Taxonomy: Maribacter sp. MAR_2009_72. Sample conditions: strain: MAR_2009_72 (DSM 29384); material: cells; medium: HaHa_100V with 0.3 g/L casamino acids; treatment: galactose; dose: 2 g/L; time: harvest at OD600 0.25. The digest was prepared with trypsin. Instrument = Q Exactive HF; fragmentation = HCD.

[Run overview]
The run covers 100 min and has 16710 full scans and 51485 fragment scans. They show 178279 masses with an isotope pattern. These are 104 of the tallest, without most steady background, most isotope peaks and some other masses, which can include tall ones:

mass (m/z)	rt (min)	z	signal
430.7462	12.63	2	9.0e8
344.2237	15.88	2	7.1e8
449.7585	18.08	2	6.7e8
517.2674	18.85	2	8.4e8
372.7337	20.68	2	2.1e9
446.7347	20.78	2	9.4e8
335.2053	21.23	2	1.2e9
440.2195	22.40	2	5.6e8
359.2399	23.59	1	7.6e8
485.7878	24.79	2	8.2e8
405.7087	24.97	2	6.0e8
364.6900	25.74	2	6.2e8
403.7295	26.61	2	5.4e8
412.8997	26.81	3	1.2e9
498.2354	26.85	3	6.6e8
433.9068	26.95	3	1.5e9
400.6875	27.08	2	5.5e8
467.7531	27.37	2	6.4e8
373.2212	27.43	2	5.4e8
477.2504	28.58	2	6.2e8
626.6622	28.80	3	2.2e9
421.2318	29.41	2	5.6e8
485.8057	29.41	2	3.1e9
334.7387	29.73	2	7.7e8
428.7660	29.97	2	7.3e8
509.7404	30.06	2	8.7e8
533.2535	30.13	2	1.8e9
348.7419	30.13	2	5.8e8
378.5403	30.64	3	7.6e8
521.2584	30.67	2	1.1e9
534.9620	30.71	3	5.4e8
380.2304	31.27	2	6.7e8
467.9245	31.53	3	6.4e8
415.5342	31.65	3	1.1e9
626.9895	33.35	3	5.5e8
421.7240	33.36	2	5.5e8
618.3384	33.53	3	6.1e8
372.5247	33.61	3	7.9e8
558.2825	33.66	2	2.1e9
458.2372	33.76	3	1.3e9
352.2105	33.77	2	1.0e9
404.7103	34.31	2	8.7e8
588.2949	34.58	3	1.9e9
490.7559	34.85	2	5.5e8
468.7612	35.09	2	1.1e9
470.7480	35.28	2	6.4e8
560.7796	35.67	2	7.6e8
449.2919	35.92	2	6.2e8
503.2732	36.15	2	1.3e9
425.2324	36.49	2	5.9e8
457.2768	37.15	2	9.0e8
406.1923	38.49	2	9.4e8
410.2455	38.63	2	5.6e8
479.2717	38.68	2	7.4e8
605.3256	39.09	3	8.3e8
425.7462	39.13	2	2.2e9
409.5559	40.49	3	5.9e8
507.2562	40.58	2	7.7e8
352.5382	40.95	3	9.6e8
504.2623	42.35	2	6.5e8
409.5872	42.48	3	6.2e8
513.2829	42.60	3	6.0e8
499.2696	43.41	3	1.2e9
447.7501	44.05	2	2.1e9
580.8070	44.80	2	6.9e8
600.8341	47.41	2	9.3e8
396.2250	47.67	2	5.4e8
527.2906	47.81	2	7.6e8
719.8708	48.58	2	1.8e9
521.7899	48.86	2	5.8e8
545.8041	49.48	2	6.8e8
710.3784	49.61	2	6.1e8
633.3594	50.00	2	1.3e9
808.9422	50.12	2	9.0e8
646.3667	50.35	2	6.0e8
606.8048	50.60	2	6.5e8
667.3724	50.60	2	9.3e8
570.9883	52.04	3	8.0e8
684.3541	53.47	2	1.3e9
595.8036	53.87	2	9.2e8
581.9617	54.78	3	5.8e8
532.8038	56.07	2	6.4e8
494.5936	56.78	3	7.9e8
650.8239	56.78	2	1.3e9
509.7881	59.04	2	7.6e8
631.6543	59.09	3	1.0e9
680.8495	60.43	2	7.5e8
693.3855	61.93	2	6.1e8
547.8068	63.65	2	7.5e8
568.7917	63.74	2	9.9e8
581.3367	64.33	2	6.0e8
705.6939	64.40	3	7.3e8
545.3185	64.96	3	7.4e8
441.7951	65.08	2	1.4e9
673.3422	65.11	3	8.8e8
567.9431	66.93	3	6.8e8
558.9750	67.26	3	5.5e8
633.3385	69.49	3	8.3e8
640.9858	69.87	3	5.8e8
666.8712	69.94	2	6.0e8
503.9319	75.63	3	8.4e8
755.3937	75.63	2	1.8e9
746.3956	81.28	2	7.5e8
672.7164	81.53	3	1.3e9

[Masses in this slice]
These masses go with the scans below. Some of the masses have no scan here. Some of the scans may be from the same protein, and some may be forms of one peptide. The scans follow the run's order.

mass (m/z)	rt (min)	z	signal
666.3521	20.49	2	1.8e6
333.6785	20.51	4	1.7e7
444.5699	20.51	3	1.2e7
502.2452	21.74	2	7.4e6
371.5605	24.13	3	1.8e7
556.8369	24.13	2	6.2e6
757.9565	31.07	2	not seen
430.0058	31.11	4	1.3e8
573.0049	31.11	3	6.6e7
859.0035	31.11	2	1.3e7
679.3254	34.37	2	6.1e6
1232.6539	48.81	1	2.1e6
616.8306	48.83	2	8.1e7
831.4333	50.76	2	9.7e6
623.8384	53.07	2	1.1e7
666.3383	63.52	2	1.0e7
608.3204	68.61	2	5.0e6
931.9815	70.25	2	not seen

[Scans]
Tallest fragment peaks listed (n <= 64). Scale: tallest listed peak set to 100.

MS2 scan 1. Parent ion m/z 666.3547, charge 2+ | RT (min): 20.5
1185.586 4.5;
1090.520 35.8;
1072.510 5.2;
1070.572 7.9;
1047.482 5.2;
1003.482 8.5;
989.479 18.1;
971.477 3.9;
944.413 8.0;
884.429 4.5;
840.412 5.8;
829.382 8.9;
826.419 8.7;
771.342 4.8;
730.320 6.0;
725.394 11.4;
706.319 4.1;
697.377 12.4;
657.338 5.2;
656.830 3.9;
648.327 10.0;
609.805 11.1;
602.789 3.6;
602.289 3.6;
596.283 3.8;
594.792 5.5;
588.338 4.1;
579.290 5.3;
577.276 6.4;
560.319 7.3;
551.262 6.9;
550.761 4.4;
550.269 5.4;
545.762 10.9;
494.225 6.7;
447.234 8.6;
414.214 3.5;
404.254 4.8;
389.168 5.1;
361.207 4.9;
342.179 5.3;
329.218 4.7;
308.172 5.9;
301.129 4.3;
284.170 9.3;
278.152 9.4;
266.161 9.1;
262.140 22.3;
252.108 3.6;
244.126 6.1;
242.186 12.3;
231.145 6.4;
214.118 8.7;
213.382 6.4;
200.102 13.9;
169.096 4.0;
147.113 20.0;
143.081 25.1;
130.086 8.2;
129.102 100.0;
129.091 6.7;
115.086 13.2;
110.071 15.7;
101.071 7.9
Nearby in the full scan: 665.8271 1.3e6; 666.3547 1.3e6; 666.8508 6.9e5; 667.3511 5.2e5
Assigned peaks:
m/z 147.113: y1
m/z 262.140: y2
m/z 361.207: y3
m/z 588.338: y5
m/z 725.394: y6
m/z 840.412: y7
m/z 1003.482: y8
m/z 1090.520: y9
m/z 545.762: y9^2
m/z 609.805: y10^2
m/z 242.186: b2
m/z 329.218: b3
m/z 1070.572: b9
m/z 1185.586: b10
m/z 129.102: y1-H2O
m/z 130.086: y1-NH3
m/z 244.126: y2-H2O
m/z 1072.510: y9-H2O
m/z 657.338: precursor-H2O^2
m/z 494.225: int(KSYD)
m/z 110.071: imm H
Peptide candidates:
1. LKSYDHNLVDK [99%]
Protein: Small ribosomal subunit protein uS10 (rpsJ, A0A1H4N9Q5, Maribacter dokdonensis)

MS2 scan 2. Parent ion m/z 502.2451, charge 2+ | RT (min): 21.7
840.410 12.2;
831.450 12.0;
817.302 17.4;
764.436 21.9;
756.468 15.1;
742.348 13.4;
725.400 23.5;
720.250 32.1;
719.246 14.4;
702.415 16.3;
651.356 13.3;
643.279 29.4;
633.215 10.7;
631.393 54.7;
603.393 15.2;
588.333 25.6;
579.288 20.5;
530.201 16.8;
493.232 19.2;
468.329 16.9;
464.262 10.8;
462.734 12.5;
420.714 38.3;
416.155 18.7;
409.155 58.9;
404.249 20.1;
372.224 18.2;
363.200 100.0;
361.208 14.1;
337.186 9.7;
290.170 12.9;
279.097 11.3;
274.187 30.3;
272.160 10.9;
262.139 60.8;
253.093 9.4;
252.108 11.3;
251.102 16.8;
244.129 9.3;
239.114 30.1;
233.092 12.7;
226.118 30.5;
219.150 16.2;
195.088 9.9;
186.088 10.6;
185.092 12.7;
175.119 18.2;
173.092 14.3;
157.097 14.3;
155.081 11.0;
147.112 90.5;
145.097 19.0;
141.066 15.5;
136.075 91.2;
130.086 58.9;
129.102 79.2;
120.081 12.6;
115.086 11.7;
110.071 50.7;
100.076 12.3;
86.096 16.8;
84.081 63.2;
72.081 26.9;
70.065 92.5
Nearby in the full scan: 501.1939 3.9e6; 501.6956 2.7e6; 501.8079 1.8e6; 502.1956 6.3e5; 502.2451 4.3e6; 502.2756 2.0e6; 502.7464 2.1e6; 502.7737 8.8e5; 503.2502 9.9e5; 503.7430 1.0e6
Compared with scan 1, the neutral mass is about 328.22 Da lighter. Recurring here: that scan's y1, y2, y3, y5, y6 and y7. Moved by the same mass: scan 1's b9 to 742.348 (b6 here).
Assigned peaks:
m/z 147.112: y1
m/z 262.139: y2
m/z 361.208: y3
m/z 588.333: y5
m/z 725.400: y6
m/z 363.200: y6^2
m/z 840.410: y7
m/z 420.714: y7^2
m/z 279.097: b2
m/z 416.155: b3
m/z 530.201: b4
m/z 643.279: b5
m/z 742.348: b6
m/z 129.102: y1-H2O
m/z 130.086: y1-NH3
m/z 244.129: y2-H2O
m/z 251.102: a2
m/z 252.108: int(HN)
m/z 253.093: int(DH)
m/z 464.262: int(HNLV)
m/z 72.081: imm V
m/z 84.081: imm K-NH3
m/z 86.096: imm L/I
m/z 110.071: imm H
m/z 136.075: imm Y
Peptide candidates:
1. YDHNLVDK [99%]
Protein: Small ribosomal subunit protein uS10 (rpsJ, A0A1H4N9Q5, Maribacter dokdonensis)

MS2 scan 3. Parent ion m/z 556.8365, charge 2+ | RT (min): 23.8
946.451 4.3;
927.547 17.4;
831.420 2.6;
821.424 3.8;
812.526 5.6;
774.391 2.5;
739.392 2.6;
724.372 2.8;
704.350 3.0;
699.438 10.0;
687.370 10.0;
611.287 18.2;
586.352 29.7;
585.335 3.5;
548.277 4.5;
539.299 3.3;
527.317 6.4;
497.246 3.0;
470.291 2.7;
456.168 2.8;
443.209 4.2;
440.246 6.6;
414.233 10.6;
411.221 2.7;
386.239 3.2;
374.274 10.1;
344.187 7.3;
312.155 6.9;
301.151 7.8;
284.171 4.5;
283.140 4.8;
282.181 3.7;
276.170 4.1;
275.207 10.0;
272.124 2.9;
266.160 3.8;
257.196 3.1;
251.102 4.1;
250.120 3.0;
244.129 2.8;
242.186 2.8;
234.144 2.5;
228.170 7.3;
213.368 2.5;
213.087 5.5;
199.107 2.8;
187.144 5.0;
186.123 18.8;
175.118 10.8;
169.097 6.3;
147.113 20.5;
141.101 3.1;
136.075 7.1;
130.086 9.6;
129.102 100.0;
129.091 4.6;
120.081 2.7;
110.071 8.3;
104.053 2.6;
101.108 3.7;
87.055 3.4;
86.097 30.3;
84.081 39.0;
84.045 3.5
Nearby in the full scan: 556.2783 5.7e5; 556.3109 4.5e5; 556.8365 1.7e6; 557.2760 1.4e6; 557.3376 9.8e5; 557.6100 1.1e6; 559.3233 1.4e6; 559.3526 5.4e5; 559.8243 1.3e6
Assigned peaks:
m/z 147.113: y1
m/z 275.207: y2
m/z 374.274: y3
m/z 586.352: y5
m/z 699.438: y6
m/z 812.526: y7
m/z 927.547: y8
m/z 186.123: b2
m/z 301.151: b3
m/z 414.233: b4
m/z 527.317: b5
m/z 739.392: b7
m/z 129.102: y1-H2O
m/z 130.086: y1-NH3
m/z 257.196: y2-H2O
m/z 169.097: b2-NH3
m/z 283.140: b3-H2O
m/z 411.221: b8-NH3^2
m/z 386.239: a4
m/z 312.155: int(PDV)
m/z 440.246: int(PDVK)
m/z 84.081: imm K-NH3
m/z 86.097: imm L/I
m/z 101.108: imm K
Peptide candidates:
1. GKDLLPDVKK [99%]
Protein: Outer membrane protein (SAMN05192545_2729, A0ABY0URP3, Maribacter dokdonensis)

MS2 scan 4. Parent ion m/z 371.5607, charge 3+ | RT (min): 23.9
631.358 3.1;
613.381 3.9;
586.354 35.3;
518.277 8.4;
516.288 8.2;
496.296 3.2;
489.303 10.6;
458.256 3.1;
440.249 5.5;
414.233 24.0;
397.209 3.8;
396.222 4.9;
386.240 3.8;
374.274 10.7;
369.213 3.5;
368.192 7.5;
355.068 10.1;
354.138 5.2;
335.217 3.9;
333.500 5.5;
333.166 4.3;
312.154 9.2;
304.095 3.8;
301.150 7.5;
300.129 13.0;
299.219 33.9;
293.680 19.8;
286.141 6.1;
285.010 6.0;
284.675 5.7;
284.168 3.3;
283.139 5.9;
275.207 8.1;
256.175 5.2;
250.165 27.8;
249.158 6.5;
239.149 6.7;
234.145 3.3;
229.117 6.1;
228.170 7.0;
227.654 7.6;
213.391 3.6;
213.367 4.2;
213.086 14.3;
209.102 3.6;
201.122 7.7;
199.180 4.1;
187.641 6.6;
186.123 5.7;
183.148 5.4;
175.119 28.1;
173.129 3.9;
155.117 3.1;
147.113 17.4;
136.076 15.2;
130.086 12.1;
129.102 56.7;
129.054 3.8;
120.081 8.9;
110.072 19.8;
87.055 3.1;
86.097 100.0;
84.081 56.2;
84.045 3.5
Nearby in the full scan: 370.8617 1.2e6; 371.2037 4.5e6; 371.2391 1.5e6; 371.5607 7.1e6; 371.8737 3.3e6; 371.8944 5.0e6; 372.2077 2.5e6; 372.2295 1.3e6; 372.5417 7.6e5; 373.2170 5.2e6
Same neutral mass as scan 3, in a different charge state and at about the same time. The peaks in common include that scan's b2, b3, b4, y1, y2, y3 and y5.
Assigned peaks:
m/z 147.113: y1
m/z 275.207: y2
m/z 374.274: y3
m/z 187.641: y3^2
m/z 489.303: y4
m/z 586.354: y5
m/z 293.680: y5^2
m/z 186.123: b2
m/z 301.150: b3
m/z 414.233: b4
m/z 129.102: y1-H2O
m/z 130.086: y1-NH3
m/z 284.675: y5-H2O^2
m/z 283.139: b3-H2O
m/z 396.222: b4-H2O
m/z 397.209: b4-NH3
m/z 386.240: a4
m/z 312.154: int(PDV)
m/z 440.249: int(PDVK)
m/z 84.081: imm K-NH3
m/z 86.097: imm L/I
Peptide candidates:
1. GKDLLPDVKK [99%]
Protein: Outer membrane protein (SAMN05192545_2729, A0ABY0URP3, Maribacter dokdonensis)

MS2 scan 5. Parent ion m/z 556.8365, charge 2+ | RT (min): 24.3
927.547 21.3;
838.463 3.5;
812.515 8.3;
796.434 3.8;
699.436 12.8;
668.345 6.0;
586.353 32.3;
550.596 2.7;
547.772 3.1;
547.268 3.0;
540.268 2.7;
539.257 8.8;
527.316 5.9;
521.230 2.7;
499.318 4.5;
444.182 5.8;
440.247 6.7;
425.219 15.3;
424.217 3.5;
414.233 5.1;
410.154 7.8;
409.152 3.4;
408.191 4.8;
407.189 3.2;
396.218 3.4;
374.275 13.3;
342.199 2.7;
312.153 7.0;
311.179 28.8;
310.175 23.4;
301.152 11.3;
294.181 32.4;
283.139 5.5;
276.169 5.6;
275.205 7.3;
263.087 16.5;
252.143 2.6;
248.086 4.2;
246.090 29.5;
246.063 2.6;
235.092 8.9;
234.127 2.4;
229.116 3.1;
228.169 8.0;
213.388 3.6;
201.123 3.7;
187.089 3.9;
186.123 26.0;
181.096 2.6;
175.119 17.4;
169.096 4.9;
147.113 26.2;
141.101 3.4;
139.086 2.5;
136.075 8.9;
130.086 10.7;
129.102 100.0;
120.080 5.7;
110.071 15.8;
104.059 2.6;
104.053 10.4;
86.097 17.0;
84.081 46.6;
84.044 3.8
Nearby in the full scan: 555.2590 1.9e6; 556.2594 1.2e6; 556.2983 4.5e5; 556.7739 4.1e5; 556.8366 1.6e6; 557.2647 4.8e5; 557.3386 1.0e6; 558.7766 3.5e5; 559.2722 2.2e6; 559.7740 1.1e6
Same precursor as scan 3. Recurring here: that scan's b5, y1, y2, y3, y5, y6, y7 and y8.
Assigned peaks:
m/z 147.113: y1
m/z 275.205: y2
m/z 374.275: y3
m/z 586.353: y5
m/z 699.436: y6
m/z 812.515: y7
m/z 927.547: y8
m/z 186.123: b2
m/z 301.152: b3
m/z 414.233: b4
m/z 527.316: b5
m/z 838.463: b8
m/z 129.102: y1-H2O
m/z 130.086: y1-NH3
m/z 169.096: b2-NH3
m/z 283.139: b3-H2O
m/z 396.218: b4-H2O
m/z 499.318: a5
m/z 312.153: int(PDV)
m/z 342.199: int(DLL)
m/z 440.247: int(PDVK)
m/z 84.081: imm K-NH3
m/z 86.097: imm L/I
Peptide candidates:
1. GKDLLPDVKK [99%]
Protein: Outer membrane protein (SAMN05192545_2729, A0ABY0URP3, Maribacter dokdonensis)

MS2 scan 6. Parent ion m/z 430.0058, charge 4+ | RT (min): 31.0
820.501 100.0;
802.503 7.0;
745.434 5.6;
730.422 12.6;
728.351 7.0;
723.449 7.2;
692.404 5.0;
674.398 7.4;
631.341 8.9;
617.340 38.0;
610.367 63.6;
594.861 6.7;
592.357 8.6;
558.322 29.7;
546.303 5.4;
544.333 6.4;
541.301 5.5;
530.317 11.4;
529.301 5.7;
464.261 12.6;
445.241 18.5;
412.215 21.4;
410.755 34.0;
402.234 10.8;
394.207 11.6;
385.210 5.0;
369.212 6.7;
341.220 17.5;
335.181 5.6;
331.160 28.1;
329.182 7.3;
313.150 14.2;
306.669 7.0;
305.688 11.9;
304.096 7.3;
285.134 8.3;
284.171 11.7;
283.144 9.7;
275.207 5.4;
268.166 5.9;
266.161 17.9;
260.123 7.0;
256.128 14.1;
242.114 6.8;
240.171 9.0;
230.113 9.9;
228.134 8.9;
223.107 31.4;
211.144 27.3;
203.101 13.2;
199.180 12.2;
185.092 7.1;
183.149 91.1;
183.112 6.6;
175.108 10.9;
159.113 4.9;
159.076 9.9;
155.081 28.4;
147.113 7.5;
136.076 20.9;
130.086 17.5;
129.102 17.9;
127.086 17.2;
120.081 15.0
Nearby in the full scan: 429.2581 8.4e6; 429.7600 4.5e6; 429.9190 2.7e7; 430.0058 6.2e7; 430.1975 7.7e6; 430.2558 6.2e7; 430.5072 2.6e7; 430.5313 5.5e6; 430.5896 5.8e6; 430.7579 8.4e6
Assigned peaks:
m/z 147.113: y1
m/z 275.207: y2
m/z 610.367: y5
m/z 305.688: y5^2
m/z 723.449: y6
m/z 820.501: y7
m/z 410.755: y7^2
m/z 544.333: y10^2
m/z 594.861: y11^2
m/z 203.101: b2
m/z 260.123: b3
m/z 331.160: b4
m/z 529.301: b6
m/z 129.102: y1-H2O
m/z 130.086: y1-NH3
m/z 592.357: y5-H2O
m/z 185.092: b2-H2O
m/z 242.114: b3-H2O
m/z 313.150: b4-H2O
m/z 412.215: b5-H2O
m/z 175.108: a2
m/z 228.134: int(GAV)
m/z 230.113: int(TGA)
m/z 256.128: int(TGP)
m/z 268.166: int(GPI)
m/z 329.182: int(TGAV)
m/z 369.212: int(TGPI)
m/z 464.261: int(PTHK)
m/z 546.303: int(PLPTH)
m/z 674.398: int(PLPTHK)
Peptide candidates:
1. TTGAVVTGPIPLPTHKK [99%]
Protein: Small ribosomal subunit protein uS10 (rpsJ, A0A1H4N9Q5, Maribacter dokdonensis)

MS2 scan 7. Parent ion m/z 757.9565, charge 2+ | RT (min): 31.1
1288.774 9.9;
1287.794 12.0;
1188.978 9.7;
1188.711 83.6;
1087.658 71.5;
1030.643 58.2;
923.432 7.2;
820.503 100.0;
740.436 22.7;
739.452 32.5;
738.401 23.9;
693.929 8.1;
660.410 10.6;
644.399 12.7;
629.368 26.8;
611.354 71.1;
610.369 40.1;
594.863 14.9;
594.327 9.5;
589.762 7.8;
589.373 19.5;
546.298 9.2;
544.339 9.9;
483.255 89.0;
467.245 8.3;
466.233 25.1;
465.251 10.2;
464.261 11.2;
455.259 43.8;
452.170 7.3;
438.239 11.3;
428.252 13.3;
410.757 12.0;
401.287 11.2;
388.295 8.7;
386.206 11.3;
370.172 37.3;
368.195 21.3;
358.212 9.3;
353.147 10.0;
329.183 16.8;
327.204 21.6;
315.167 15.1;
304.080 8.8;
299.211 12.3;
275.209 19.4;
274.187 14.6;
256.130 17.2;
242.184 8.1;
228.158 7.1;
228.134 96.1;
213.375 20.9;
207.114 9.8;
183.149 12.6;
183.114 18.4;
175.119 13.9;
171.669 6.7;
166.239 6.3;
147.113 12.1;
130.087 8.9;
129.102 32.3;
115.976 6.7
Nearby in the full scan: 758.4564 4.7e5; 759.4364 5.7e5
Against scan 6, this peptide measures about 202.10 Da lighter. The peaks in common include scan 6's y1, y2, y5, y7, y7^2, y10^2 and y11^2. Shifted by that mass: scan 6's b6 to 327.204 (b4 here).
Assigned peaks:
m/z 147.113: y1
m/z 275.209: y2
m/z 610.369: y5
m/z 820.503: y7
m/z 410.757: y7^2
m/z 1030.643: y9
m/z 1087.658: y10
m/z 544.339: y10^2
m/z 1188.711: y11
m/z 594.863: y11^2
m/z 1287.794: y12
m/z 644.399: y12^2
m/z 693.929: y13^2
m/z 228.134: b3
m/z 327.204: b4
m/z 428.252: b5
m/z 129.102: y1-H2O
m/z 130.087: y1-NH3
m/z 299.211: a4
m/z 256.130: int(TGP)
m/z 464.261: int(PTHK)
Peptide candidates:
1. GAVVTGPIPLPTHKK [99%]
Protein: Small ribosomal subunit protein uS10 (rpsJ, A0A1H4N9Q5, Maribacter dokdonensis)

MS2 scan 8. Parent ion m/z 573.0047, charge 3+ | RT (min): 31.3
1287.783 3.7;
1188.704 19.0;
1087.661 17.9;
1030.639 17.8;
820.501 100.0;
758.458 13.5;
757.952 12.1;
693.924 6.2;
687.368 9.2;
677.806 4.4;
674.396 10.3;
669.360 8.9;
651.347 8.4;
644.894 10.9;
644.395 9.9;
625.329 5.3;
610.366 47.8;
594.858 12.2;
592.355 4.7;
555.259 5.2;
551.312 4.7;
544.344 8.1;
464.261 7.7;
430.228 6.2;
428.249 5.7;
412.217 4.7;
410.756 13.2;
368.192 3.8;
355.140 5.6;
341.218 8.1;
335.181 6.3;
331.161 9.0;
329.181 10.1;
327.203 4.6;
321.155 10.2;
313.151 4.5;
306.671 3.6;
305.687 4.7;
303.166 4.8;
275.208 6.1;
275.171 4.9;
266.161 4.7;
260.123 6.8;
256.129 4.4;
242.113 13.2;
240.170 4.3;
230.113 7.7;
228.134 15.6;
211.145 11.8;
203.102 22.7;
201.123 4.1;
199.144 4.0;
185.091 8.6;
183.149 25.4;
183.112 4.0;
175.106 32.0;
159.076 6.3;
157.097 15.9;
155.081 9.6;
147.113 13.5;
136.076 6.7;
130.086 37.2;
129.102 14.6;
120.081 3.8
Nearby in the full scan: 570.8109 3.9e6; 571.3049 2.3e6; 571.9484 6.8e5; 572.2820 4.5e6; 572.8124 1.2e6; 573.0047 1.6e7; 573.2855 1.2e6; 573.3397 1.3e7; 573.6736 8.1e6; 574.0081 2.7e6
The same neutral mass as scan 6, in a different charge state and at about the same time. The peaks in common include that scan's b4, y1, y2, y5, y5^2, y7, y7^2 and y11^2.
Assigned peaks:
m/z 147.113: y1
m/z 275.208: y2
m/z 610.366: y5
m/z 305.687: y5^2
m/z 820.501: y7
m/z 410.756: y7^2
m/z 1030.639: y9
m/z 1087.661: y10
m/z 1188.704: y11
m/z 594.858: y11^2
m/z 1287.783: y12
m/z 644.395: y12^2
m/z 693.924: y13^2
m/z 757.952: y15^2
m/z 203.102: b2
m/z 260.123: b3
m/z 331.161: b4
m/z 430.228: b5
m/z 687.368: b8
m/z 129.102: y1-H2O
m/z 130.086: y1-NH3
m/z 592.355: y5-H2O
m/z 185.091: b2-H2O
m/z 242.113: b3-H2O
m/z 313.151: b4-H2O
m/z 412.217: b5-H2O
m/z 669.360: b8-H2O
m/z 175.106: a2
m/z 303.166: a4
m/z 155.081: int(GP)
m/z 159.076: int(TG)
m/z 183.112: int(VT-H2O)
m/z 183.149: int(PI-CO)
m/z 199.144: int(VV)
m/z 201.123: int(VT)
m/z 211.145: int(PI)
m/z 228.134: int(GAV)
m/z 230.113: int(TGA)
m/z 256.129: int(TGP)
m/z 266.161: int(HK)
m/z 327.203: int(GAVV)
m/z 329.181: int(TGAV)
m/z 464.261: int(PTHK)
m/z 674.396: int(PLPTHK)
m/z 644.894: y12^2+i
m/z 758.458: y15^2+i
Peptide candidates:
1. TTGAVVTGPIPLPTHKK [99%]
Protein: Small ribosomal subunit protein uS10 (rpsJ, A0A1H4N9Q5, Maribacter dokdonensis)

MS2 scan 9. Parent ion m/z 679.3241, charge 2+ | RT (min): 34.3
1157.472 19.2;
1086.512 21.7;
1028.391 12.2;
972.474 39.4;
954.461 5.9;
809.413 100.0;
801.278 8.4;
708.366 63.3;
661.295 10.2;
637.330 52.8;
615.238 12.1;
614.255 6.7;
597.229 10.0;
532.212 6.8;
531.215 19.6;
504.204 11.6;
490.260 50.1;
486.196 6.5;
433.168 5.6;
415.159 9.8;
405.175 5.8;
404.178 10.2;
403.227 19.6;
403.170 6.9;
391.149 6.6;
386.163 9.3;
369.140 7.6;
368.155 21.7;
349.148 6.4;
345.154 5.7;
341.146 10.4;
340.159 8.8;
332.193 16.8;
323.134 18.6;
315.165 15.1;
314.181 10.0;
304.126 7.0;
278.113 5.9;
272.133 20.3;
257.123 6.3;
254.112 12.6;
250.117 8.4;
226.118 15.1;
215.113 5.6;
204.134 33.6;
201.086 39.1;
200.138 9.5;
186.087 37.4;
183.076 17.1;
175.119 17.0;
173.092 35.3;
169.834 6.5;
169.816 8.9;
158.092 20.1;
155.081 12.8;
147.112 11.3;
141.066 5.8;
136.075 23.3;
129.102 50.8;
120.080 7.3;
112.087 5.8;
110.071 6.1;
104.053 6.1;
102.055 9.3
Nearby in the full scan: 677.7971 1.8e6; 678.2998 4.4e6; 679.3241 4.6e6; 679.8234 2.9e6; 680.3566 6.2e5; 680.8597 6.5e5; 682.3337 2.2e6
Assigned peaks:
m/z 147.112: y1
m/z 204.134: y2
m/z 332.193: y3
m/z 403.227: y4
m/z 490.260: y5
m/z 637.330: y6
m/z 708.366: y7
m/z 809.413: y8
m/z 972.474: y9
m/z 1086.512: y10
m/z 201.086: b2
m/z 386.163: b4
m/z 129.102: y1-H2O
m/z 314.181: y3-H2O
m/z 315.165: y3-NH3
m/z 954.461: y9-H2O
m/z 183.076: b2-H2O
m/z 254.112: b3-H2O
m/z 368.155: b4-H2O
m/z 369.140: b4-NH3
m/z 531.215: b5-H2O
m/z 102.055: a1
m/z 173.092: a2
m/z 158.092: int(AN-CO)
m/z 186.087: int(AN)
m/z 250.117: int(NY-CO)
m/z 257.123: int(AAN)
m/z 278.113: int(NY)
m/z 349.148: int(ANY)
m/z 120.080: imm F
m/z 136.075: imm Y
Peptide candidates:
1. EAANYTAFSAQGK [99%]

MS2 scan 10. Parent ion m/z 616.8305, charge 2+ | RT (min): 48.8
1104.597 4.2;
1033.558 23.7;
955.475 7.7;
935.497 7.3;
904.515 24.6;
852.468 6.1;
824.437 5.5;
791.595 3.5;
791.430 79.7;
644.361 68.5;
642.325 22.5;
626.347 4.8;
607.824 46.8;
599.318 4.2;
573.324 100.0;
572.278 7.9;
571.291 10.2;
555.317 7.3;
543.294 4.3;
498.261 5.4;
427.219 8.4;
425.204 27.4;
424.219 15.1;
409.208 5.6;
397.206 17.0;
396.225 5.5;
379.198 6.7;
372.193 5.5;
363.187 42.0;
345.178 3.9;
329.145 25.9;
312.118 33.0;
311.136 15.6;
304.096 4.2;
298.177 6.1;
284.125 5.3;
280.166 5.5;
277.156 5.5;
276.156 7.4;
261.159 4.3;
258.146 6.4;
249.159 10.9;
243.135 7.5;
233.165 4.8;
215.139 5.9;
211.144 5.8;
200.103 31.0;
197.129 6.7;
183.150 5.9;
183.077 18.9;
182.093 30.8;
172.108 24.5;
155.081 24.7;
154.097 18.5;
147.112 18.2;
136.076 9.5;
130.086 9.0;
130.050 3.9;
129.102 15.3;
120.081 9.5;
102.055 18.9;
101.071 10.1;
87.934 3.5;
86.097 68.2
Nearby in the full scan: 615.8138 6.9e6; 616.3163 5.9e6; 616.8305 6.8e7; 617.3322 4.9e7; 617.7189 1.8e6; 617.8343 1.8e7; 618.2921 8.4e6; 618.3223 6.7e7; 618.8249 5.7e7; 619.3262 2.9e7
Assigned peaks:
m/z 147.112: y1
m/z 276.156: y2
m/z 363.187: y3
m/z 573.324: y5
m/z 644.361: y6
m/z 791.430: y7
m/z 904.515: y8
m/z 1033.558: y9
m/z 1104.597: y10
m/z 200.103: b2
m/z 329.145: b3
m/z 129.102: y1-H2O
m/z 130.086: y1-NH3
m/z 258.146: y2-H2O
m/z 345.178: y3-H2O
m/z 555.317: y5-H2O
m/z 626.347: y6-H2O
m/z 182.093: b2-H2O
m/z 183.077: b2-NH3
m/z 311.136: b3-H2O
m/z 312.118: b3-NH3
m/z 424.219: b4-H2O
m/z 425.204: b4-NH3
m/z 571.291: b5-H2O
m/z 642.325: b6-H2O
m/z 852.468: b8-H2O
m/z 101.071: a1
m/z 172.108: a2
m/z 607.824: precursor-H2O^2
m/z 183.150: int(PI-CO)
m/z 211.144: int(PI)
m/z 215.139: int(EL-CO)
m/z 233.165: int(LF-CO)
m/z 243.135: int(EL)
m/z 261.159: int(LF)
m/z 280.166: int(PIS-H2O)
m/z 298.177: int(PIS)
m/z 427.219: int(PISE)
m/z 86.097: imm L/I
m/z 102.055: imm E
m/z 120.081: imm F
Peptide candidates:
1. QAELFAPISEK [99%]
Protein: Outer membrane protein (SAMN05192545_2729, A0ABY0URP3, Maribacter dokdonensis)

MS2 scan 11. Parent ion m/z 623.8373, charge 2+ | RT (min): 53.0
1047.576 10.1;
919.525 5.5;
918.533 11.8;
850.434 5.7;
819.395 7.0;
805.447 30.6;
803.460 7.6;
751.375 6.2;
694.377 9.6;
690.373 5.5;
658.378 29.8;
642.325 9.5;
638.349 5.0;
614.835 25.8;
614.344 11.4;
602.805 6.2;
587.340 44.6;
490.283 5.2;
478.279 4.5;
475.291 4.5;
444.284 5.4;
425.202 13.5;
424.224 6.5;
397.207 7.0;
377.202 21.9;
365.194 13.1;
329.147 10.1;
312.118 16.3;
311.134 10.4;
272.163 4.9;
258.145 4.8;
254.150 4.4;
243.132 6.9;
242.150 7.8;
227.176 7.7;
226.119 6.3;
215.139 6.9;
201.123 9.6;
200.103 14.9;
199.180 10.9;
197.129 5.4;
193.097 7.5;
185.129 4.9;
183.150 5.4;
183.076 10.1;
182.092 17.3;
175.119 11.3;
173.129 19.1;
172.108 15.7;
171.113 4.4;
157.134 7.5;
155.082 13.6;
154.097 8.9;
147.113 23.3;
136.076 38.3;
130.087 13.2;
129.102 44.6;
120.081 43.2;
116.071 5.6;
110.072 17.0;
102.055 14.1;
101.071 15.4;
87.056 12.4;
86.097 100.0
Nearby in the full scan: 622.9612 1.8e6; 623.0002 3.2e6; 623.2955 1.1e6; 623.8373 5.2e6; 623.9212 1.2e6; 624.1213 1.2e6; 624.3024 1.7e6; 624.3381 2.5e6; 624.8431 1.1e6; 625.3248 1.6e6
Against scan 10, the neutral mass is about 14.01 Da heavier. Shared peaks include that scan's b2, b3 and y1. Shifted by that mass: scan 10's y3 to 377.202, y5 to 587.340, y6 to 658.378, y7 to 805.447, y8 to 918.533.
Assigned peaks:
m/z 147.113: y1
m/z 377.202: y3
m/z 490.283: y4
m/z 587.340: y5
m/z 658.378: y6
m/z 805.447: y7
m/z 918.533: y8
m/z 1047.576: y9
m/z 200.103: b2
m/z 329.147: b3
m/z 129.102: y1-H2O
m/z 130.087: y1-NH3
m/z 272.163: y2-H2O
m/z 182.092: b2-H2O
m/z 183.076: b2-NH3
m/z 311.134: b3-H2O
m/z 312.118: b3-NH3
m/z 424.224: b4-H2O
m/z 425.202: b4-NH3
m/z 642.325: b6-H2O
m/z 101.071: a1
m/z 172.108: a2
m/z 614.835: precursor-H2O^2
m/z 173.129: int(IS-CO)
m/z 201.123: int(IS)
m/z 215.139: int(EL-CO)
m/z 243.132: int(EL)
m/z 86.097: imm L/I
m/z 102.055: imm E
m/z 120.081: imm F
Peptide candidates:
1. QAELFAPISE(me)K [85%]
Protein: Outer membrane protein (SAMN05192545_2729, A0ABY0URP3, Maribacter dokdonensis)

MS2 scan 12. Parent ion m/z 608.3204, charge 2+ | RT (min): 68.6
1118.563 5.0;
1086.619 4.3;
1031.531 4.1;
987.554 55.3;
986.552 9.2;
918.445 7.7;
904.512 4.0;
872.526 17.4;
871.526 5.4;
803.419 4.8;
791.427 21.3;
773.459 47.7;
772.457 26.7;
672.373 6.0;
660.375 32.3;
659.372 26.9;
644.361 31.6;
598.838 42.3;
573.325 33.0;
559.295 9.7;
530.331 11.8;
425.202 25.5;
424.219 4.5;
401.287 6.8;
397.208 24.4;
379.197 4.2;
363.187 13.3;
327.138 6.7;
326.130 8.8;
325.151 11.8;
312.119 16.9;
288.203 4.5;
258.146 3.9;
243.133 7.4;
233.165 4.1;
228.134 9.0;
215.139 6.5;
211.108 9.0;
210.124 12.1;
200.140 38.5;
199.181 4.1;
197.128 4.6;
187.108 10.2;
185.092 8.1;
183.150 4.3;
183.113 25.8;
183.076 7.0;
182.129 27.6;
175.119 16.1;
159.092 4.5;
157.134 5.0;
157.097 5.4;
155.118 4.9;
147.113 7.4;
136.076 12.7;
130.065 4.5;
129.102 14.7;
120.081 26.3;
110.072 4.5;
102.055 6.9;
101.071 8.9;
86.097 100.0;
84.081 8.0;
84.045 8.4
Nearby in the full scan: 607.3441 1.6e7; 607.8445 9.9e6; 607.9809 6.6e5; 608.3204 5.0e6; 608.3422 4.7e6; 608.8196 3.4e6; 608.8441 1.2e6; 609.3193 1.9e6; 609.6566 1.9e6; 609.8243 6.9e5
Relative to scan 10, this peptide measures about 17.02 Da lighter. Shared peaks include scan 10's y1, y3, y5, y6, y7 and y8. Moved by the same mass: scan 10's b2 to 183.076, b3 to 312.119.
Assigned peaks:
m/z 147.113: y1
m/z 363.187: y3
m/z 573.325: y5
m/z 644.361: y6
m/z 791.427: y7
m/z 904.512: y8
m/z 183.076: b2
m/z 312.119: b3
m/z 425.202: b4
m/z 129.102: y1-H2O
m/z 258.146: y2-H2O
m/z 84.045: a1
m/z 397.208: a4
m/z 84.081: imm K-NH3
m/z 86.097: imm L/I
m/z 101.071: imm Q
m/z 102.055: imm E
m/z 120.081: imm F
Peptide candidates:
1. (pyro)-QAELFAPISEK [90%]
Protein: Outer membrane protein (SAMN05192545_2729, A0ABY0URP3, Maribacter dokdonensis)
Another precursor seems to contribute: QVDVIEEILR/2 at m/z 607.34, with y1 175.119, b2 228.134, y2 288.203, y3 401.287, y4 530.331, y5 659.372, y6 772.457, y7 871.526, y8 986.552

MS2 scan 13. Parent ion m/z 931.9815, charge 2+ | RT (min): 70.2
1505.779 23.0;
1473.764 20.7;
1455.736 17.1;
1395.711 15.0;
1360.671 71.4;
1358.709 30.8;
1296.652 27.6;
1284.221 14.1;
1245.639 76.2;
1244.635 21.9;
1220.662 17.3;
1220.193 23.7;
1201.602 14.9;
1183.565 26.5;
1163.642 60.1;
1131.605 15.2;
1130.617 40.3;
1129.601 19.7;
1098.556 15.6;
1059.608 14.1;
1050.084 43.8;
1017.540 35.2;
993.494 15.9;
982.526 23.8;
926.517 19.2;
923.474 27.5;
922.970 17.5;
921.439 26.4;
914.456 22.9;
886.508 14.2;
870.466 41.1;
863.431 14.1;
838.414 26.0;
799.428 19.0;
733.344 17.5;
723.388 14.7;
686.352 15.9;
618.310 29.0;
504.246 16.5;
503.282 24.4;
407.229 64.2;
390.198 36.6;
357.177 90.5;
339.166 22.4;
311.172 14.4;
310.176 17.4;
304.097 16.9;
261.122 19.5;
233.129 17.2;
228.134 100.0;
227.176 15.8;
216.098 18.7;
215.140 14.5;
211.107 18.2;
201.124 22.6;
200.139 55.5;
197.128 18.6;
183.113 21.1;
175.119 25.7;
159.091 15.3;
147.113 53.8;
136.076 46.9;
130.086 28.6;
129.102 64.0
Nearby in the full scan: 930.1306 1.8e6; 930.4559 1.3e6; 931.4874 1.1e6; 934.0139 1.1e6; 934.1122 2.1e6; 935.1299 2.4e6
Assigned peaks:
m/z 147.113: y1
m/z 390.198: y3
m/z 503.282: y4
m/z 618.310: y5
m/z 733.344: y6
m/z 993.494: y8
m/z 686.352: b6
m/z 799.428: b7
m/z 870.466: b8
m/z 1017.540: b9
m/z 1130.617: b10
m/z 1245.639: b11
m/z 1360.671: b12
m/z 1473.764: b13
m/z 129.102: y1-H2O
m/z 130.086: y1-NH3
m/z 1455.736: b13-H2O
m/z 922.970: precursor-H2O^2
m/z 923.474: precursor-NH3^2
m/z 339.166: int(INE-H2O)
m/z 357.177: int(INE)
Peptide candidates:
1. TGREELLAFIDDINEK [99%]

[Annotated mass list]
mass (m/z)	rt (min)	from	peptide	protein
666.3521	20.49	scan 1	LKSYDHNLVDK	rpsJ
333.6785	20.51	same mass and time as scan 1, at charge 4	LKSYDHNLVDK	rpsJ
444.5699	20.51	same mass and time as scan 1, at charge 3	LKSYDHNLVDK	rpsJ
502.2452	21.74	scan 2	YDHNLVDK	rpsJ
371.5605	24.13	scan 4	GKDLLPDVKK	Outer membrane protein (A0ABY0URP3)
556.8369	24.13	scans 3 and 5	GKDLLPDVKK	Outer membrane protein (A0ABY0URP3)
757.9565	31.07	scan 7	GAVVTGPIPLPTHKK	rpsJ
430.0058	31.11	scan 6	TTGAVVTGPIPLPTHKK	rpsJ
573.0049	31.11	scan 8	TTGAVVTGPIPLPTHKK	rpsJ
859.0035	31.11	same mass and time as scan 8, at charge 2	TTGAVVTGPIPLPTHKK	rpsJ
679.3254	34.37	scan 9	EAANYTAFSAQGK	-
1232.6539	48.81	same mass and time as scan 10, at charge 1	QAELFAPISEK	Outer membrane protein (A0ABY0URP3)
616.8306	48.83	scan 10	QAELFAPISEK	Outer membrane protein (A0ABY0URP3)
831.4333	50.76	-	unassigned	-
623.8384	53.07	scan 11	QAELFAPISE(me)K	Outer membrane protein (A0ABY0URP3)
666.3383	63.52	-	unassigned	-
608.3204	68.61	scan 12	(pyro)-QAELFAPISEK	Outer membrane protein (A0ABY0URP3)
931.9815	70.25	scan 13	TGREELLAFIDDINEK	-

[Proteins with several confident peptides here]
- Scans 1, 2, 6, 7 and 8: 4 peptides of Small ribosomal subunit protein uS10 (rpsJ, A0A1H4N9Q5, Maribacter dokdonensis). These scans cover residues 9-19 and 30-46 of its 101 residues.
- Scans 3, 4, 5, 10, 11 and 12: 2 peptides of Outer membrane protein (SAMN05192545_2729, A0ABY0URP3, Maribacter dokdonensis). These scans cover residues 115-125 and 156-165 of its 169 residues.